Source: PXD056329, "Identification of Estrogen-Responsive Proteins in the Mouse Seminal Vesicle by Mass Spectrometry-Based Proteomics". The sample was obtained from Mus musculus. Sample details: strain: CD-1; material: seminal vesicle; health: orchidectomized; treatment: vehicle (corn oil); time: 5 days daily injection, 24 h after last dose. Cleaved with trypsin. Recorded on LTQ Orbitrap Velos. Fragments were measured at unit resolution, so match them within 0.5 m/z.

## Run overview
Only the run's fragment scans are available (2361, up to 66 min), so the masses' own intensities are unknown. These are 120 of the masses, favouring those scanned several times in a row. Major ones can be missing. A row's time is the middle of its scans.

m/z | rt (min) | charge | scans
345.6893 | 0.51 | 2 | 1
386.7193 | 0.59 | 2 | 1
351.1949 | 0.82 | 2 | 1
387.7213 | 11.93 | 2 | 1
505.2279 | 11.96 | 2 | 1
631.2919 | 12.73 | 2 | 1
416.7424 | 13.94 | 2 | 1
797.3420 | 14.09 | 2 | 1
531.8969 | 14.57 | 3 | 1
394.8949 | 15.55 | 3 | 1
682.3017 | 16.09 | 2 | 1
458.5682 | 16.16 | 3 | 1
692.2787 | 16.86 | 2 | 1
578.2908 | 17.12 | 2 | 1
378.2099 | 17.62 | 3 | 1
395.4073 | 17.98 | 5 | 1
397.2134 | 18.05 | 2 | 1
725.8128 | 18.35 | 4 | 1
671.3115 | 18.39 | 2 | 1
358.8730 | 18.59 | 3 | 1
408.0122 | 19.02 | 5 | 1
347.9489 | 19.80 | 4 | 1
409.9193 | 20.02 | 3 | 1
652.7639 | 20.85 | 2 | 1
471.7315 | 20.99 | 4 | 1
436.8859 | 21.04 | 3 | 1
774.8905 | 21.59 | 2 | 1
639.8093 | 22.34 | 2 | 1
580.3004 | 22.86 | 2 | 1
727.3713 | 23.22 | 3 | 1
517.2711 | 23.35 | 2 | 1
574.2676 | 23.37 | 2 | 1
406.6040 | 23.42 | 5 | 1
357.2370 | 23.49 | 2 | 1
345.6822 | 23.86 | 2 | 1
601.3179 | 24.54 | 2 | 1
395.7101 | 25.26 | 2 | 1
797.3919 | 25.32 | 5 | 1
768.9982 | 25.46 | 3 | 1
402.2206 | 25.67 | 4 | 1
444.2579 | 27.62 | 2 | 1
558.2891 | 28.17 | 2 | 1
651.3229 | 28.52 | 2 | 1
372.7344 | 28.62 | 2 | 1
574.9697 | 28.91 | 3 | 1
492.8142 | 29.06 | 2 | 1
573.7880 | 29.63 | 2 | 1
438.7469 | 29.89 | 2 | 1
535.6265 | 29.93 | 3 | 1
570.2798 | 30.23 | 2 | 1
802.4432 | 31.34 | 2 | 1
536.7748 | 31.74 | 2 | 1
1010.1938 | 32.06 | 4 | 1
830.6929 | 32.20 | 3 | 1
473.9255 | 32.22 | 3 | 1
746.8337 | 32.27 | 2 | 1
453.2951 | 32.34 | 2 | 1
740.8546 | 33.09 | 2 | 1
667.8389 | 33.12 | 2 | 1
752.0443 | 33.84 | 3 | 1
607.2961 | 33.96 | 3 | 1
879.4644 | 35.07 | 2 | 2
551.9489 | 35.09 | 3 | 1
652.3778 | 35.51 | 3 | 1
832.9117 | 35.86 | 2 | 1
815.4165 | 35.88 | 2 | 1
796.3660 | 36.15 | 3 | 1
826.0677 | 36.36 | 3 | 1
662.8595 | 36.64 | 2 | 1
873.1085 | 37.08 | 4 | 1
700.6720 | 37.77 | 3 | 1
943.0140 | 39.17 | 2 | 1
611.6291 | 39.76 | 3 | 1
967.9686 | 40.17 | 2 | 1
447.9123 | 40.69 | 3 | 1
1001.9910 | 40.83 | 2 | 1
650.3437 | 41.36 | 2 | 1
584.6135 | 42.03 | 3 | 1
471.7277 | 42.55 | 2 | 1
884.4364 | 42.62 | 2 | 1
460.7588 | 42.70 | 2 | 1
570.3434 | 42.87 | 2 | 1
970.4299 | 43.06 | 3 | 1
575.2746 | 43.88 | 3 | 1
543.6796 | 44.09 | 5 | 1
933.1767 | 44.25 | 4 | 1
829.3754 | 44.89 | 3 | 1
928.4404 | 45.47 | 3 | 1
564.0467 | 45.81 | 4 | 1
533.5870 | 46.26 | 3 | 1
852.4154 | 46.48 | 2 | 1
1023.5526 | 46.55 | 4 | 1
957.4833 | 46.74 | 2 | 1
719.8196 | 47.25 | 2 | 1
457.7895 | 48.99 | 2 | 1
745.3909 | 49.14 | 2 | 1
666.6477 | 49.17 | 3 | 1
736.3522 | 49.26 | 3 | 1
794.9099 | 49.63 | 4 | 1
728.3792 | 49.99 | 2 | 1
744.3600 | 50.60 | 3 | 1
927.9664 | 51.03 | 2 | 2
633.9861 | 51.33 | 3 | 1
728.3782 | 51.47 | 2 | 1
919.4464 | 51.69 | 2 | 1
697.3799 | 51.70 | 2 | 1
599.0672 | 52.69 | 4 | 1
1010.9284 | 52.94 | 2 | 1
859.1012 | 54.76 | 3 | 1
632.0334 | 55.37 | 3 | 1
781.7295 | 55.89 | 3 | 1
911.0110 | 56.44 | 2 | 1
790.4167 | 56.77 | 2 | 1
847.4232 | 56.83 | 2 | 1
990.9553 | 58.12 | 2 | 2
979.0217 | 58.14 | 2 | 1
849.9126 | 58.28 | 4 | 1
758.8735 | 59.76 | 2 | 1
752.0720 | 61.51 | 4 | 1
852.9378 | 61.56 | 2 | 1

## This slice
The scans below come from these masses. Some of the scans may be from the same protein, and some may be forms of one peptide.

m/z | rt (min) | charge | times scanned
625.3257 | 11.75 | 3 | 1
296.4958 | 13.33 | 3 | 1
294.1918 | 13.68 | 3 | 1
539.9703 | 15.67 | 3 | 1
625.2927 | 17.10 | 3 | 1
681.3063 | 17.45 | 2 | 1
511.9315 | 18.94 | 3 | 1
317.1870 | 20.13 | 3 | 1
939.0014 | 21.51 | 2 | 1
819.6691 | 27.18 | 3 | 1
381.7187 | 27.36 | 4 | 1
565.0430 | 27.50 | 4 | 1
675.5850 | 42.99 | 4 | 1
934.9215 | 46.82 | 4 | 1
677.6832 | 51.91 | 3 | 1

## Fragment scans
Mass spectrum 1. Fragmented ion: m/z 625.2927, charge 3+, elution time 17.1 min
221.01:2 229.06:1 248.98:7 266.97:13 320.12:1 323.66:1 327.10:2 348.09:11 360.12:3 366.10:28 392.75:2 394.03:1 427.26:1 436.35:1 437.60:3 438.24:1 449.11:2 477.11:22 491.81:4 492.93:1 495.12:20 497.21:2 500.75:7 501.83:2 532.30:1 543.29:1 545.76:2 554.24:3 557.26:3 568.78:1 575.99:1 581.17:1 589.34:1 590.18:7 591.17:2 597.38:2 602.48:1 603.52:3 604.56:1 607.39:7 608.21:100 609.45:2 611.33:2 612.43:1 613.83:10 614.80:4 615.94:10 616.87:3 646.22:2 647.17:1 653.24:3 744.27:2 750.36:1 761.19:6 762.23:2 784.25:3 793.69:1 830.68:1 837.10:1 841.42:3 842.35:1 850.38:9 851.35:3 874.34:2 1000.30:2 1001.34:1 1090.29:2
Potential peptides:
#1 MREHVMSEIDNNKDR 0.99
From: Nucleobindin-2 (Nucb2, P81117)
Annotation: {"y4^2": 266.97, "b9-H2O^3 or b9-NH3^3": 366.10, "b6^2": 392.75, "y7^2": 437.60, "b8-H2O^2": 491.81, "b8^2": 500.75, "b4": 554.24, "b9^2": 557.26, "y10^2": 611.33, "y5": 646.22, "y5+i": 647.17, "b5": 653.24, "y6": 761.19, "y6+i": 762.23, "b6": 784.25, "b14-H2O^2": 841.42, "b14^2": 850.38, "y7": 874.34, "b8": 1000.30, "b8+i": 1001.34, "y9": 1090.29}

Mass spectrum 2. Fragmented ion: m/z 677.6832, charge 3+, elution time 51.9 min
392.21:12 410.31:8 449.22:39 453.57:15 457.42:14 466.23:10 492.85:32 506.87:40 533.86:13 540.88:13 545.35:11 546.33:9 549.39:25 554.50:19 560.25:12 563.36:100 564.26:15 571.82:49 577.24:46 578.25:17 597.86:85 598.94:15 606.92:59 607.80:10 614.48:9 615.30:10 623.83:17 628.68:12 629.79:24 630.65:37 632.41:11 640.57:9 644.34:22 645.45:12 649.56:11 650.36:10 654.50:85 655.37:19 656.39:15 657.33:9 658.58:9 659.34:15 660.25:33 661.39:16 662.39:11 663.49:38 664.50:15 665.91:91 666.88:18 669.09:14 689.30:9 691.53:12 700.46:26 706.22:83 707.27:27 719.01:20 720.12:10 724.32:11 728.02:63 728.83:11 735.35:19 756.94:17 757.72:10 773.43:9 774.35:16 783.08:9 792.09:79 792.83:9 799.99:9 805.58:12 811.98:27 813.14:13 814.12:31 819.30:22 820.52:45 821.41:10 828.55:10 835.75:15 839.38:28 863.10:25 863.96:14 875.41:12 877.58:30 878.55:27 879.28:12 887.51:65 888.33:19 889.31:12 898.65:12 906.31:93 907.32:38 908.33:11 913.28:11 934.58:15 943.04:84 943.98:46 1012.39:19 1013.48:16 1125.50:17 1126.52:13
Potential peptides:
#1 GSIFNLGSHVLSLEQGNMK 0.99
From: Pregnancy zone protein (Pzp, Q61838)
Annotation: {"y3": 392.21, "y4": 449.22, "b9^2": 457.42, "b10^2": 506.87, "b11^2": 563.36, "y5": 577.24, "y5+i": 578.25, "b12^2": 606.92, "b6": 632.41, "b13^2": 663.49, "b7": 689.30, "y13^2": 700.46, "y6": 706.22, "y6+i": 707.27, "b14^2": 728.02, "y14^2": 756.94, "b15^2": 792.09, "y15^2": 814.12, "y7": 819.30, "b16^2": 820.52, "b17^2": 877.58, "y16^2": 887.51, "y8": 906.31, "y8+i": 907.32, "b9": 913.28, "b18^2": 943.04, "b10": 1012.39, "b11": 1125.50, "b11+i": 1126.52}

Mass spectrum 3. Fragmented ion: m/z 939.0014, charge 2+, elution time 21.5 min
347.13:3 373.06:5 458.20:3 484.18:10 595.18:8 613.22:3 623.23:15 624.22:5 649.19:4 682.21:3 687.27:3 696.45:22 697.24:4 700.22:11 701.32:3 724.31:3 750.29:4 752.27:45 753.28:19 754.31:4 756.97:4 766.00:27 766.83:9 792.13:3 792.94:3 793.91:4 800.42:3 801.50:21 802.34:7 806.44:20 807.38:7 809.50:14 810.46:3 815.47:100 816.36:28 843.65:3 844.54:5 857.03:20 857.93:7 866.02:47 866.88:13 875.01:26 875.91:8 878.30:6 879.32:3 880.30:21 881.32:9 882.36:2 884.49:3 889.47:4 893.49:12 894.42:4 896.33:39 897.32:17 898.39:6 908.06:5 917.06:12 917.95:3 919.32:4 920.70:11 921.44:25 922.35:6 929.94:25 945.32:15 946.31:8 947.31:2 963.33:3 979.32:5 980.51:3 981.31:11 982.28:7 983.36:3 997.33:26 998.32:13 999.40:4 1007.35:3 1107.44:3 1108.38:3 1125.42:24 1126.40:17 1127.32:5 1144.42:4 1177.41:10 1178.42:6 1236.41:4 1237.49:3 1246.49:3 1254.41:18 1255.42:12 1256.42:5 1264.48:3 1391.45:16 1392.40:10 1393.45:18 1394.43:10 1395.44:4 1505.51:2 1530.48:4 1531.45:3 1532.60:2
Potential peptides:
#1 VC(+57.02)LLHEKTPVSEHVTK 0.99
From: Albumin (Alb, P07724)
Annotation: {"y3": 347.13, "b3": 373.06, "a4": 458.20, "y4": 484.18, "a5 or y5-H2O": 595.18, "y5": 613.22, "b5": 623.23, "b5+i": 624.22, "y6-H2O": 682.21, "y12^2": 696.45, "y6": 700.22, "y6+i": 701.32, "a6": 724.31, "b6": 752.27, "b6+i": 753.28, "b13^2": 766.00, "y14^2": 809.50, "b14^2": 815.47, "b15^2": 866.02, "y8-H2O": 878.30, "b7": 880.30, "b7+i": 881.32, "y8": 896.33, "y8+i": 897.32, "p-H2O^2": 929.94, "b8-H2O": 963.33, "y9-H2O": 979.32, "y9-H2O+i": 980.51, "b8": 981.31, "b8+i": 982.28, "y9": 997.33, "y9+i": 998.32, "y10-H2O": 1107.44, "y10": 1125.42, "y10+i": 1126.40, "b10": 1177.41, "b10+i": 1178.42, "b11-H2O": 1246.49, "y11": 1254.41, "y11+i": 1255.42, "b11": 1264.48, "y12": 1391.45, "y12+i": 1392.40, "b12": 1393.45, "b12+i": 1394.43, "b13": 1530.48, "b13+i": 1531.45}

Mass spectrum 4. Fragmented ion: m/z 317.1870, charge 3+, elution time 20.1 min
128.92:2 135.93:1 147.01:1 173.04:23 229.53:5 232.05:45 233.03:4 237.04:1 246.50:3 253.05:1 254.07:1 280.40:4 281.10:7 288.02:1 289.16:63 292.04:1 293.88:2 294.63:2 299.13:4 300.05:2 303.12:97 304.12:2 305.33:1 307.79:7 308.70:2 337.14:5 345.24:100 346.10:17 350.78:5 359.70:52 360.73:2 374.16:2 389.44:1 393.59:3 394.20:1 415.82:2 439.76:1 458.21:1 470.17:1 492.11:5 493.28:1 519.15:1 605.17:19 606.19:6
Potential peptides:
#1 KLSEFLGR 0.60
#2 YKEALLGR 0.15
Annotation (top candidate): {"y3^2": 173.04, "b4^2": 229.53, "y2": 232.05, "y4^2": 246.50, "b5^2": 303.12, "y3": 345.24, "b6-H2O^2": 350.78, "b6^2": 359.70, "y4": 492.11, "y4+i": 493.28, "b5": 605.17, "b5+i": 606.19}

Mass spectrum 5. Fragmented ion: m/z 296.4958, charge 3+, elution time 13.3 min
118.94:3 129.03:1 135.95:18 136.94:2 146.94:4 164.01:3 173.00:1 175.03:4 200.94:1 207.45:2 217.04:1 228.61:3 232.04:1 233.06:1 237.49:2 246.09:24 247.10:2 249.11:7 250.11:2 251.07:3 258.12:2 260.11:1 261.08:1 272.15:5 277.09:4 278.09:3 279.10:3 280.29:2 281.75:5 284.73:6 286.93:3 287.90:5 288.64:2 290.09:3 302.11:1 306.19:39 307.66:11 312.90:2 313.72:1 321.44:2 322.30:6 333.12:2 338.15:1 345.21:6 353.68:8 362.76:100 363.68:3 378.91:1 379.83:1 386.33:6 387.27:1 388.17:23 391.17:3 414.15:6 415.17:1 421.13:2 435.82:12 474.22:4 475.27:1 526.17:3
Potential peptides:
#1 YLHEVAR 0.99
From: Albumin (Alb, P07724) (or a close relative)
Annotation: {"imm Y": 135.95, "y1": 175.03, "y2": 246.09, "a2": 249.11, "b2": 277.09, "y5^2": 306.19, "y3": 345.21, "y6^2": 362.76, "b3": 414.15, "b3+i": 415.17, "y4": 474.22, "y4+i": 475.27}

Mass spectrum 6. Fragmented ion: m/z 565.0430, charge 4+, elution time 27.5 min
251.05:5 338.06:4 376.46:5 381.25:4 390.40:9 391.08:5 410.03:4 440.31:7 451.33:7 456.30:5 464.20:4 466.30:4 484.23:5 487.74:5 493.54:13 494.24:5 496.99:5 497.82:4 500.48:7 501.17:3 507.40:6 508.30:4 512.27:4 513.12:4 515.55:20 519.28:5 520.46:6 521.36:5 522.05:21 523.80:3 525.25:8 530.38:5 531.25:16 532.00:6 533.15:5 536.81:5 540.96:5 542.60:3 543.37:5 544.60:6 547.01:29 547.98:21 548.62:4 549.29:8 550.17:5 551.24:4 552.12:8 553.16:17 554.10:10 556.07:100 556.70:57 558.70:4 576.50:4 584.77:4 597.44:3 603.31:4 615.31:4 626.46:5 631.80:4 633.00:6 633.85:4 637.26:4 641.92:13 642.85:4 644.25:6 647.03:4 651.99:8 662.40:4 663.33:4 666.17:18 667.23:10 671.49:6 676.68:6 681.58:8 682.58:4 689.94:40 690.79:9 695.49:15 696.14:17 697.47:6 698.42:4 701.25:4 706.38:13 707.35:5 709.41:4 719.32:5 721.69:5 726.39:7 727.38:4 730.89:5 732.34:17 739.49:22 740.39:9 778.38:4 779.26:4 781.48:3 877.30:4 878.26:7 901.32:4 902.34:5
Potential peptides:
#1 TANKDHLVNAYNHLFESKR 0.99
From: Peptidyl-prolyl cis-trans isomerase FKBP3 (Fkbp3, Q62446)
Annotation: {"y12^3 or b13^3": 493.54, "y4": 519.28, "y13^3 or b14^3": 531.25, "y5": 666.17, "y11^2": 689.94, "y12^2": 739.49}

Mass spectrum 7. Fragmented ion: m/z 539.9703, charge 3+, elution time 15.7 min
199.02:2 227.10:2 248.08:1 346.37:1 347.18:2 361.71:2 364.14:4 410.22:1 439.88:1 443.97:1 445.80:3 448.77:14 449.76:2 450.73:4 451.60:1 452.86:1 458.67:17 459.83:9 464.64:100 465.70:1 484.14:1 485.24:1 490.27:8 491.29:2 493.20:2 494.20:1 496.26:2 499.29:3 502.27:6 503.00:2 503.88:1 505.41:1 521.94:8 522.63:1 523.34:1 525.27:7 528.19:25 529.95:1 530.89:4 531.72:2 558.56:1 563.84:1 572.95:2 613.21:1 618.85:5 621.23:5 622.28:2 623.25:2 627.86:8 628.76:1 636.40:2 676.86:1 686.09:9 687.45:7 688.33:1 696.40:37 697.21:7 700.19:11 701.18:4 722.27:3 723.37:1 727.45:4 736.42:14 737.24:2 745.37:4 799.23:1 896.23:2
Against scan 3, the neutral mass is about 259.10 Da lighter. The peaks in common include scan 3's y6 and y12^2. Shifted by that mass, divided by the ion's charge: that scan's b5 to 364.14 (b3 here), b6 to 493.20 (b4 here), b7 to 621.23 (b5 here), b8 to 722.27 (b6 here), b13^2 to 636.40 (b11^2 here).
Potential peptides:
#1 LLHEKTPVSEHVTK 0.99
From: Albumin (Alb, P07724)
Annotation: {"a2": 199.02, "b2": 227.10, "b3": 364.14, "y8^2": 448.77, "y12-H2O^3": 458.67, "y12^3": 464.64, "b4": 493.20, "y9^2": 499.29, "b5": 621.23, "b5+i": 622.28, "b11^2": 636.40, "b12^2": 686.09, "y12^2": 696.40, "y6": 700.19, "y6+i": 701.18, "b6": 722.27, "b6+i": 723.37, "b13^2": 736.42}

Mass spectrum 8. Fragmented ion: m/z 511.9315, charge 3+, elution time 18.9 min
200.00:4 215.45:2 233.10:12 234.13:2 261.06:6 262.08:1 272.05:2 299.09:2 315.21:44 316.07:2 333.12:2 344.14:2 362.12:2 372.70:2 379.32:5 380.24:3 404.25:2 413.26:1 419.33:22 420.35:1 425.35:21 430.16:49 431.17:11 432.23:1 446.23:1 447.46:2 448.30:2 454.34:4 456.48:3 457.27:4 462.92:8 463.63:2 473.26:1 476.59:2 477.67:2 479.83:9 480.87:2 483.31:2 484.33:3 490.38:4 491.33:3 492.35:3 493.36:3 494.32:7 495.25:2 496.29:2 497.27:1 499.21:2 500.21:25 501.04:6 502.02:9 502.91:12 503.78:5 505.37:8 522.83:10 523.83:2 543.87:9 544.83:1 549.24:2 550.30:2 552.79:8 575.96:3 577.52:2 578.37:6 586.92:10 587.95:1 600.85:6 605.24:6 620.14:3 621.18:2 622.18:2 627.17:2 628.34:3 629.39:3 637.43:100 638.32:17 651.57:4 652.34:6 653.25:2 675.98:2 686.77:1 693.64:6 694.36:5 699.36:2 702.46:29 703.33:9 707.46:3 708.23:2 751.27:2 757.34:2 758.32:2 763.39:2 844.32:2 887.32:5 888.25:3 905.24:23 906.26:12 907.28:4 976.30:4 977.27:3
Potential peptides:
#1 FLTQHYDAKPTGR 0.98
From: Angiogenin-3 (Ang3, P97802)
Annotation: {"a2": 233.10, "b2": 261.06, "y6^2": 315.21, "y11^3": 425.35, "y4": 430.16, "y4+i": 431.17, "b8-H2O^2": 479.83, "b4": 490.38, "y9^2": 522.83, "b9-H2O^2": 543.87, "b9^2": 552.79, "y10^2": 586.92, "y11^2": 637.43, "b7": 905.24, "b7+i": 906.26}

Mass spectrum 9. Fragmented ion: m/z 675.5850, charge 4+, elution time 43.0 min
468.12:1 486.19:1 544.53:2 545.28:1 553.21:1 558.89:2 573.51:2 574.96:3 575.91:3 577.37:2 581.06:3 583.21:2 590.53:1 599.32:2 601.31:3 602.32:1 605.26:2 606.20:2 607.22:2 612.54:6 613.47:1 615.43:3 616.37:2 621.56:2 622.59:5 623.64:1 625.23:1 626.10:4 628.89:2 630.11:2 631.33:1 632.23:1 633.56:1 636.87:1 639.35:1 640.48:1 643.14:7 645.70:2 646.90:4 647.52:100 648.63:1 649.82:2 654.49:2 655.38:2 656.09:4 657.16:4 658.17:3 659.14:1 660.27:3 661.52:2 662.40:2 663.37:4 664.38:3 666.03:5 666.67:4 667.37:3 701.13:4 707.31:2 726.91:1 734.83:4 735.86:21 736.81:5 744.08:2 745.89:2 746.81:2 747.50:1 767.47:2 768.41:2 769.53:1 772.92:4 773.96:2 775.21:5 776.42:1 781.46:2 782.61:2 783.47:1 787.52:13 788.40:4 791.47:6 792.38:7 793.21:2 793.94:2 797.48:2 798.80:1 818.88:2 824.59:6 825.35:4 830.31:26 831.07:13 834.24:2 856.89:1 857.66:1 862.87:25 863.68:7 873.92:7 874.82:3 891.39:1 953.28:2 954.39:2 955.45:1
Potential peptides:
#1 LPEGTTPEKYLGAEYMQSVGNMRK 0.99
From: Serotransferrin (Tf, Q921I1)
Annotation: {"b6": 599.32, "y5": 605.26, "y13^2": 735.86, "y21^3": 787.52, "y7": 791.47, "y22^3": 830.31, "y23^3": 862.87}

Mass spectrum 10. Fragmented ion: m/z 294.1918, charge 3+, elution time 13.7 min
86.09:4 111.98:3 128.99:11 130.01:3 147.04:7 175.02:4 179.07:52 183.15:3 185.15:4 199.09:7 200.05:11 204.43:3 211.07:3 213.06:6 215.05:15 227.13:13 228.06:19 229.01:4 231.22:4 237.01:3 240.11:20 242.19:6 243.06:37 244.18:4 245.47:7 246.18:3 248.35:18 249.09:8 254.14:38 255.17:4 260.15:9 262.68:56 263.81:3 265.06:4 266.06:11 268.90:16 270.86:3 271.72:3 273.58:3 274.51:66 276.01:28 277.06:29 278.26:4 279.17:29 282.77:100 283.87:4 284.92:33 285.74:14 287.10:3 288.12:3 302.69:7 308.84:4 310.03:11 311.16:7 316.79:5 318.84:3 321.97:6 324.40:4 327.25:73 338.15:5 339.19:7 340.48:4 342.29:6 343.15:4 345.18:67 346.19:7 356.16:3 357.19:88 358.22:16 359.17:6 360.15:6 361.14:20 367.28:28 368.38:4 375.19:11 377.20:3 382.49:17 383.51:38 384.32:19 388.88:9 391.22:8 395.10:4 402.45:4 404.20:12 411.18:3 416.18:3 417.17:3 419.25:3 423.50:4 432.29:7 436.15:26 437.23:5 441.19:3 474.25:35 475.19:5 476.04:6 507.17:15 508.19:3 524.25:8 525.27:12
Potential peptides:
#1 NLKPAPIK 0.99
From: Pregnancy zone protein (Pzp, Q61838)
Annotation: {"imm L/I": 86.09, "y1": 147.04, "b3^2 or y3^2": 179.07, "a2": 200.05, "b4^2": 227.13, "b2": 228.06, "y2": 260.15, "b5^2": 262.68, "y6^2": 327.25, "b3": 356.16, "y3": 357.19, "y3+i": 358.22, "b5": 524.25, "y5": 525.27}

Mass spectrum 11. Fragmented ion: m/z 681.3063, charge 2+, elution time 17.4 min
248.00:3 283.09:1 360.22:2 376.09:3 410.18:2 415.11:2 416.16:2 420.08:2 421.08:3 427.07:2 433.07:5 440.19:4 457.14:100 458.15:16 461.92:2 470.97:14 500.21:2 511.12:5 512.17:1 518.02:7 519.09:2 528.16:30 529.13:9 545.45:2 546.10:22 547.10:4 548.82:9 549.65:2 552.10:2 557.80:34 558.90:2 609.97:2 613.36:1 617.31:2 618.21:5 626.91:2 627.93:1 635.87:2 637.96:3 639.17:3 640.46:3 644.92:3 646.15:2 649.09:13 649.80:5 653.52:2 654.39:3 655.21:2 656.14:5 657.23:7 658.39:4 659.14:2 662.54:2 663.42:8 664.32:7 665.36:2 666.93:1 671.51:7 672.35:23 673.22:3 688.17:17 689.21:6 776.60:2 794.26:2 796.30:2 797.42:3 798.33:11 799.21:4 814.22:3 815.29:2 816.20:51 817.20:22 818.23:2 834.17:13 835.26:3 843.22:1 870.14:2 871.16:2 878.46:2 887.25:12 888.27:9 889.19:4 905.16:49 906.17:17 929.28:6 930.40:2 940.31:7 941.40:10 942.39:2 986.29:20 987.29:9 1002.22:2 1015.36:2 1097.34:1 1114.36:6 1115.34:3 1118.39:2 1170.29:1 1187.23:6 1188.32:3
Potential peptides:
#1 SC(+57.02)QGIQC(+57.02)APGQR 0.99
From: Mucin-2 (Fcgbpl1, E9PVG8)
Annotation: {"b2": 248.00, "b3": 376.09, "b4-H2O": 415.11, "b4": 433.07, "y4": 457.14, "y4+i": 458.15, "y5-NH3": 511.12, "y5-NH3+i": 512.17, "a5": 518.02, "y5": 528.16, "b5": 546.10, "b5+i": 547.10, "y10^2": 557.80, "b6-H2O": 656.14, "p-H2O^2": 672.35, "y6": 688.17, "y6+i": 689.21, "y7": 816.20, "b7": 834.17, "b7+i": 835.26, "b8-H2O": 887.25, "b8": 905.16, "b8+i": 906.17, "y8": 929.28, "y8+i": 930.40, "y9": 986.29, "y9+i": 987.29, "y10": 1114.36, "y10+i": 1115.34}

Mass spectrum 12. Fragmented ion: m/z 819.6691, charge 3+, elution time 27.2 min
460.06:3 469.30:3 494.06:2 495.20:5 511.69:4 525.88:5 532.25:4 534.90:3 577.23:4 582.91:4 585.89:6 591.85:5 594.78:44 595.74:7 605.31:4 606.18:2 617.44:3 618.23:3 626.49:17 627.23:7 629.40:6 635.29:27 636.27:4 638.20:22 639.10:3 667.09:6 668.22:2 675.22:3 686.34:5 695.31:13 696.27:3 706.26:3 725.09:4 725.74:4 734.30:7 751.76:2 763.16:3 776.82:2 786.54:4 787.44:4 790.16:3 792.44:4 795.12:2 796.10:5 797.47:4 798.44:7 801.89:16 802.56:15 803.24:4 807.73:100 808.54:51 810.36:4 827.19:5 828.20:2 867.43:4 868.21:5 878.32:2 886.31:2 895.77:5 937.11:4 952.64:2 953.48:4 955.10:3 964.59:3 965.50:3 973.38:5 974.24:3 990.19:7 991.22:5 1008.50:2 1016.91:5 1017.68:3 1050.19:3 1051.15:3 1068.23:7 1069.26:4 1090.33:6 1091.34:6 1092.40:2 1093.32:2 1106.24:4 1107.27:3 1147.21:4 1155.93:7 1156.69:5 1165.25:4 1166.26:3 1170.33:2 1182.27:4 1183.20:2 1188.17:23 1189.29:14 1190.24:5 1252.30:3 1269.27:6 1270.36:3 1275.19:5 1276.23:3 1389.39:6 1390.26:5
Potential peptides:
#1 QHMDPDGSSINSPTYC(+57.02)NQM(+15.99)MK 0.75
#2 QHMDPDGSSINSPTYC(+57.02)NQMM(+15.99)K 0.25
From: Ribonuclease pancreatic (Rnase1, P00683)
Annotation (top candidate): {"b4-H2O": 494.06, "y9^2": 594.78, "b12-H2O^2 or b12-NH3^2": 626.49, "b12^2": 635.29, "y10^2": 638.20, "y5": 667.09, "y5+i": 668.22, "y11^2": 695.31, "b7-H2O": 763.16, "y6": 827.19, "y6+i": 828.20, "b8": 868.21, "b9": 955.10, "y7": 990.19, "y7+i": 991.22, "b10": 1068.23, "b10+i": 1069.26, "y8": 1091.34, "y8+i": 1092.40, "y9-H2O": 1170.33, "b11": 1182.27, "b11+i": 1183.20, "y9": 1188.17, "y9+i": 1189.29, "b12": 1269.27, "b12+i": 1270.36, "y11": 1389.39, "y11+i": 1390.26}

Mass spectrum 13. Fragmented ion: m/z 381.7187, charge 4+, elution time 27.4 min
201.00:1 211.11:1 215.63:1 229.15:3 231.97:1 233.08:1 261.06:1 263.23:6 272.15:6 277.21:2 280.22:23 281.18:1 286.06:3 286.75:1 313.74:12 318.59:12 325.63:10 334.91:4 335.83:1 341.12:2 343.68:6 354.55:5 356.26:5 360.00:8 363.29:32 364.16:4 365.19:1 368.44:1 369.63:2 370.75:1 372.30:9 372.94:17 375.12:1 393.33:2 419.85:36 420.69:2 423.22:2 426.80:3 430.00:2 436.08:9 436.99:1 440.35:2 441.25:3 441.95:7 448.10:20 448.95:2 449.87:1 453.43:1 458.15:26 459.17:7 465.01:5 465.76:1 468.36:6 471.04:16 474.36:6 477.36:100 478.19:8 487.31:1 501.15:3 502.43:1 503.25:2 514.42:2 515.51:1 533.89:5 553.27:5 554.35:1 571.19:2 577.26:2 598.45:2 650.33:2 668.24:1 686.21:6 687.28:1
Potential peptides:
#1 LSQELDLVSHKVR 0.99
From: Nucleobindin-2 (Nucb2, P81117)
Annotation: {"y7^3": 280.22, "y5^2": 313.74, "y8^3": 318.59, "b6^2": 343.68, "y6^2": 363.29, "y7^2": 419.85, "y11-H2O^3": 436.08, "b4": 458.15, "b4+i": 459.17, "y12^3": 471.04, "y8^2": 477.36, "y9^2": 533.89, "b5": 571.19, "b6": 686.21, "b6+i": 687.28}

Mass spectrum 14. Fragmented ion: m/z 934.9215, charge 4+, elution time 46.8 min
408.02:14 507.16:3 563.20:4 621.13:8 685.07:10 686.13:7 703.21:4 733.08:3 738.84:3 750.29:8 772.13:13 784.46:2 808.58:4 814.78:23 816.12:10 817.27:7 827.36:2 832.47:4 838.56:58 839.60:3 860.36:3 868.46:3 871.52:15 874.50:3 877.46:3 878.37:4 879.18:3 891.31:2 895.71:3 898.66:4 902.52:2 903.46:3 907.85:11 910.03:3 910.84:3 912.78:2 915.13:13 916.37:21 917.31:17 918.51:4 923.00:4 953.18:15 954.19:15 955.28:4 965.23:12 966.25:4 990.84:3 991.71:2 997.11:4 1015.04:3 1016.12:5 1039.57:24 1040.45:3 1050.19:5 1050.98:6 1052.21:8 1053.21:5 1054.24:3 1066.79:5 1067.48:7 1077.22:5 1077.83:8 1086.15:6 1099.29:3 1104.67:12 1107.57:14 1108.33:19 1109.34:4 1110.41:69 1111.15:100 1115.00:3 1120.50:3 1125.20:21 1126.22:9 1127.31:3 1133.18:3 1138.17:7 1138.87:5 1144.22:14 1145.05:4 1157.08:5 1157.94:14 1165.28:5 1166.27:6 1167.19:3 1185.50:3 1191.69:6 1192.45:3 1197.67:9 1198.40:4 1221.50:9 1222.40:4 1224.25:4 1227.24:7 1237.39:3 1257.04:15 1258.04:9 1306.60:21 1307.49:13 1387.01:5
Potential peptides:
#1 DMTN(+0.98)GSC(+57.02)KPVNTFVHEPLADVQAVC(+57.02)SQENVTC(+57.02)K 0.65
#2 DMTNGSC(+57.02)KPVNTFVHEPLADVQ(+0.98)AVC(+57.02)SQENVTC(+57.02)K 0.05
#3 DMTNGSC(+57.02)KPVN(+0.98)TFVHEPLADVQAVC(+57.02)SQENVTC(+57.02)K 0.05
From: Ribonuclease pancreatic (Rnase1, P00683), if the peptide is right
Annotation (top candidate): {"y3": 408.02, "y4": 507.16, "y5": 621.13, "y6": 750.29, "b21^3": 772.13, "b22^3": 814.78, "b23^3": 838.56, "b24^3": 871.52, "y7": 878.37, "y7+i": 879.18, "y8": 965.23, "y8+i": 966.25, "b28^3": 1039.57, "y9-NH3 or b20^2": 1108.33, "b30^3": 1110.41, "y9": 1125.20, "y9+i": 1126.22, "b31^3": 1144.22, "b21^2": 1157.94, "b32^3": 1197.67, "b22^2": 1221.50, "y10": 1224.25, "b23^2": 1257.04, "b24^2": 1306.60}

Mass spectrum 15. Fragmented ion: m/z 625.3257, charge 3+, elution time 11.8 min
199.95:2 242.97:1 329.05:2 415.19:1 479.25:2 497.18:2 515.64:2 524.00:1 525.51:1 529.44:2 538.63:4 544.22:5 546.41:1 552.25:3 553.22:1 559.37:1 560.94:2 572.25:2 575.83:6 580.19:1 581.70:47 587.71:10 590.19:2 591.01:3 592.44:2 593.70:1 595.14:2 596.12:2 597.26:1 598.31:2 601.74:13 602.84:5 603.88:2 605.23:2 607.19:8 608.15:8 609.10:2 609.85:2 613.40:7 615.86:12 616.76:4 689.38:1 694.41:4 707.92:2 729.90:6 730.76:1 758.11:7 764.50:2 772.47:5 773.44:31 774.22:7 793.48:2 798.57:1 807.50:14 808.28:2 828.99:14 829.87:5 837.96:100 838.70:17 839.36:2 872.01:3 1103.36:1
Potential peptides:
#1 AKESAQRPSHREHVEL 0.99
From: Carboxylesterase 1D (Ces1d, Q8VCT4)
Annotation: {"b3": 329.05, "y9^2": 552.25, "b15^3": 581.70, "y15^3": 601.74, "b11-H2O^2": 615.86, "y11^2": 694.41, "y12^2": 729.90, "b13^2": 758.11, "y13^2": 773.44, "b14^2": 807.50, "y14-H2O^2": 828.99, "y14^2": 837.96, "b15^2": 872.01}

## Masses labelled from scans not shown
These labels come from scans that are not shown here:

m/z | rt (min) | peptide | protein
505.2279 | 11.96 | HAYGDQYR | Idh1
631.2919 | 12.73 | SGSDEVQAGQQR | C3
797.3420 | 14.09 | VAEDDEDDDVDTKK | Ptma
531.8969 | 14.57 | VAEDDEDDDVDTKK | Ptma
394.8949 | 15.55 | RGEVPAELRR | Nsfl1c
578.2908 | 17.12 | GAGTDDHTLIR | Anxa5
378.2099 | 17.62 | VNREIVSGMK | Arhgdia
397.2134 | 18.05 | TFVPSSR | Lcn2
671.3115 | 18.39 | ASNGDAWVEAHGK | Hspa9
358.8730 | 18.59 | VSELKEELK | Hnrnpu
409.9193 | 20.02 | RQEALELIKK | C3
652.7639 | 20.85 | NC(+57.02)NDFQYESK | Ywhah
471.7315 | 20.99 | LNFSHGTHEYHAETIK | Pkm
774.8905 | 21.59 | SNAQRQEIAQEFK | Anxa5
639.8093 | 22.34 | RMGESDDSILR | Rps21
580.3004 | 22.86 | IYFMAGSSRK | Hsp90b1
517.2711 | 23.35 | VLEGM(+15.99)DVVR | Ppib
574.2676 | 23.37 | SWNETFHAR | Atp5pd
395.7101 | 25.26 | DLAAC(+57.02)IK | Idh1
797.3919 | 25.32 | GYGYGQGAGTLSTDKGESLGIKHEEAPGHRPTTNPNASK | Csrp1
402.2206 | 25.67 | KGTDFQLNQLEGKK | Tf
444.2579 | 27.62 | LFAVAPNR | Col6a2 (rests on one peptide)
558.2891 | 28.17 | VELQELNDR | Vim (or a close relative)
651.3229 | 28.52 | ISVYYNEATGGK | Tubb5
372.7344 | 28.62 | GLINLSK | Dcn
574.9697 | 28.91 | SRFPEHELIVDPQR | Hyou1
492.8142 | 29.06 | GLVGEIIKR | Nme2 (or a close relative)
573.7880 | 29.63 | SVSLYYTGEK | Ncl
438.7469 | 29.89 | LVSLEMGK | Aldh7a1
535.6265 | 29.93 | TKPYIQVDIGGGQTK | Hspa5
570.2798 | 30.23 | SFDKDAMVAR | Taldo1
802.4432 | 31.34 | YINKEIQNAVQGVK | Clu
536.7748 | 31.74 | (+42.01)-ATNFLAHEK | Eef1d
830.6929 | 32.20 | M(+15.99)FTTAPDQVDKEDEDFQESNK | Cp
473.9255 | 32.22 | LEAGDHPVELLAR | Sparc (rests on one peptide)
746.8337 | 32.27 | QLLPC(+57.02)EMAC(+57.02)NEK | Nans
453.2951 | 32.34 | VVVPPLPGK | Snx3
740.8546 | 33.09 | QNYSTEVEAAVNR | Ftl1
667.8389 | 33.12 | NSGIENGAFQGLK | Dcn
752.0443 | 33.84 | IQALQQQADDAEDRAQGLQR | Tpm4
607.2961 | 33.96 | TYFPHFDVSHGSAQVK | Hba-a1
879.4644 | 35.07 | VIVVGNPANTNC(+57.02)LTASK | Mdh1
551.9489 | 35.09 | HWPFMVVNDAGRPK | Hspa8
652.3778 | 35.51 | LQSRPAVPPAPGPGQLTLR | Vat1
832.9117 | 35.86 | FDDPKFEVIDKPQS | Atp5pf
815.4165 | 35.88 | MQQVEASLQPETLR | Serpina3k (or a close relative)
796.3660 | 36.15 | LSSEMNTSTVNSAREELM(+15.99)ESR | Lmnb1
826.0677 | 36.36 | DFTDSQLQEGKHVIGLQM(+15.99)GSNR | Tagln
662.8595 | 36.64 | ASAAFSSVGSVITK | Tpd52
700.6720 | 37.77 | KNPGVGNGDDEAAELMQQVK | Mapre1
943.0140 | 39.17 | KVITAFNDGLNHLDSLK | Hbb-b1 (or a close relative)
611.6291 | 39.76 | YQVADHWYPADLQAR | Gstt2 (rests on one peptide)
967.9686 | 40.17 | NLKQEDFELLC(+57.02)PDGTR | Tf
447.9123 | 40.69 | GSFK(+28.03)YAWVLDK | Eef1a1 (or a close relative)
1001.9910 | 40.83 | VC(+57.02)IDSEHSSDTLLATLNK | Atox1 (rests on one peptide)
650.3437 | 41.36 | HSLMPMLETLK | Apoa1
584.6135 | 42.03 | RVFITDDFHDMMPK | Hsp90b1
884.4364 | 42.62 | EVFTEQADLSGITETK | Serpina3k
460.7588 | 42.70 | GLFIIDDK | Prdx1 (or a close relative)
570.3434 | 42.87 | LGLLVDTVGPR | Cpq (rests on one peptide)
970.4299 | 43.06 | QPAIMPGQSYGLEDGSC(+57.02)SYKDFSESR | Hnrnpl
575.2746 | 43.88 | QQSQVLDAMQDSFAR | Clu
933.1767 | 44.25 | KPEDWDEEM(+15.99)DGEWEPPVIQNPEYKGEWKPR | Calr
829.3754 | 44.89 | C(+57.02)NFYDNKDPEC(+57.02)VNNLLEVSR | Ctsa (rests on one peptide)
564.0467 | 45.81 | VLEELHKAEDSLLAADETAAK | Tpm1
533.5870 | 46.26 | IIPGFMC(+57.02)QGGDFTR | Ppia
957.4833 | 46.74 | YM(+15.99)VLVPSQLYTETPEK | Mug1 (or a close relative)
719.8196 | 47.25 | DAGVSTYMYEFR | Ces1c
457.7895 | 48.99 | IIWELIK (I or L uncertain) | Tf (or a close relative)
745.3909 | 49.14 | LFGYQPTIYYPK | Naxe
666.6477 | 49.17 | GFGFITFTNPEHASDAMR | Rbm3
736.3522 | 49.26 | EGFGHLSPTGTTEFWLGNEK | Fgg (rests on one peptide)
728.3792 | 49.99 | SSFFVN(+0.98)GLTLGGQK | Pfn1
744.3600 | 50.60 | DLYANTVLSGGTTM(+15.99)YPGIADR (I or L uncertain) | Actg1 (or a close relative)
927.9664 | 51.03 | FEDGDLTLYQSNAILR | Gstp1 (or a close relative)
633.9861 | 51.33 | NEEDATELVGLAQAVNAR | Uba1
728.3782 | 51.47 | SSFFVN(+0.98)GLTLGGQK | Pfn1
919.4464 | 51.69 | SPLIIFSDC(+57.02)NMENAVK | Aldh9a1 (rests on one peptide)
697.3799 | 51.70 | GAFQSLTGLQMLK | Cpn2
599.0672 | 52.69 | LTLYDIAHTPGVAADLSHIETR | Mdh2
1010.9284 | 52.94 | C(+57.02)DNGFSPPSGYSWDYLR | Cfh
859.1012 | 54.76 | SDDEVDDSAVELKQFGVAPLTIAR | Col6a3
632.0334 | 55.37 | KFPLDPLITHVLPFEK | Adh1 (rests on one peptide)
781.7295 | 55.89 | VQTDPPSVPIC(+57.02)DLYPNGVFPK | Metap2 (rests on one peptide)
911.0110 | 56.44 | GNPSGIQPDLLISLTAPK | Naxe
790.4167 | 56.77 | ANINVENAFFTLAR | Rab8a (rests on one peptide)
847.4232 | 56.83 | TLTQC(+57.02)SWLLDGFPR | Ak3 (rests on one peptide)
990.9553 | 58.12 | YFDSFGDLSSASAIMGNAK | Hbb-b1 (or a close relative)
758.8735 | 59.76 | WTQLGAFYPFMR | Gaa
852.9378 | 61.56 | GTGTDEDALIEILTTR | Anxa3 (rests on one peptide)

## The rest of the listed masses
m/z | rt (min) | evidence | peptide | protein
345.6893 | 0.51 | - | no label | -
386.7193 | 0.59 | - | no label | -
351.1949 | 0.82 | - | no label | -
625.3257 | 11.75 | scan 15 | AKESAQRPSHREHVEL | Ces1d
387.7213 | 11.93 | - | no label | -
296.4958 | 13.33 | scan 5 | YLHEVAR | Alb (or a close relative)
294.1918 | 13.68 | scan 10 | NLKPAPIK | Pzp
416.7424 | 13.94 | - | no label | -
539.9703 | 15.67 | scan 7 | LLHEKTPVSEHVTK | Alb
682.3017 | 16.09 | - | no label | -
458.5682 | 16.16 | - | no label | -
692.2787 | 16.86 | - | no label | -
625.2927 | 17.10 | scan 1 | MREHVMSEIDNNKDR | Nucb2
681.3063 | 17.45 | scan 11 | SC(+57.02)QGIQC(+57.02)APGQR | Fcgbpl1
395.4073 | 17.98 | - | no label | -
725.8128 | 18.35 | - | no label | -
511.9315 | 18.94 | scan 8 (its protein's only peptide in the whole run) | FLTQHYDAKPTGR | Ang3 (rests on one peptide)
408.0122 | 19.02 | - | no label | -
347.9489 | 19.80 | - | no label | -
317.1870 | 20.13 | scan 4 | KLSEFLGR (uncertain) | -
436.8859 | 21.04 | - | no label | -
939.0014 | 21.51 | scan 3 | VC(+57.02)LLHEKTPVSEHVTK | Alb
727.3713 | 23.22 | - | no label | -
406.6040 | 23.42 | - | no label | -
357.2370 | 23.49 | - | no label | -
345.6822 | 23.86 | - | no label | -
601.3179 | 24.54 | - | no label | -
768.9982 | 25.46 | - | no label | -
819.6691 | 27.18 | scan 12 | QHMDPDGSSINSPTYC(+57.02)NQM(+15.99)MK (site uncertain) | Rnase1
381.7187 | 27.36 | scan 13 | LSQELDLVSHKVR | Nucb2
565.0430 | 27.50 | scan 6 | TANKDHLVNAYNHLFESKR | Fkbp3
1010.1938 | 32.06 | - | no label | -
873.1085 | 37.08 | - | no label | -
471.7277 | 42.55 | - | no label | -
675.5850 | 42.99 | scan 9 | LPEGTTPEKYLGAEYMQSVGNMRK | Tf
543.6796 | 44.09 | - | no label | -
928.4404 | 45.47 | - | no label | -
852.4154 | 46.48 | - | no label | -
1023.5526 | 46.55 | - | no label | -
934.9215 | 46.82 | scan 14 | DMTN(+0.98)GSC(+57.02)KPVNTFVHEPLADVQAVC(+57.02)SQENVTC(+57.02)K (uncertain) | Rnase1, if the peptide is right
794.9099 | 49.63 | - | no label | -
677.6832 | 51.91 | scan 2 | GSIFNLGSHVLSLEQGNMK | Pzp
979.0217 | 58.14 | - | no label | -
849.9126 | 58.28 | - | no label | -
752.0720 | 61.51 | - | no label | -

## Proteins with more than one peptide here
- Scans 1 and 13: 2 peptides of Nucleobindin-2 (Nucb2, P81117). These scans cover residues 88-100 and 297-311 of its 420 residues.
- Scans 2 and 10: 2 peptides of Pregnancy zone protein (Pzp, Q61838). These scans cover residues 502-520 and 1460-1467 of its 1495 residues.
- Scans 3, 5 and 7: 3 peptides of Albumin (Alb, P07724). These scans cover residues 162-168 and 484-499 of its 608 residues. 1 of the peptides could also come from a close relative.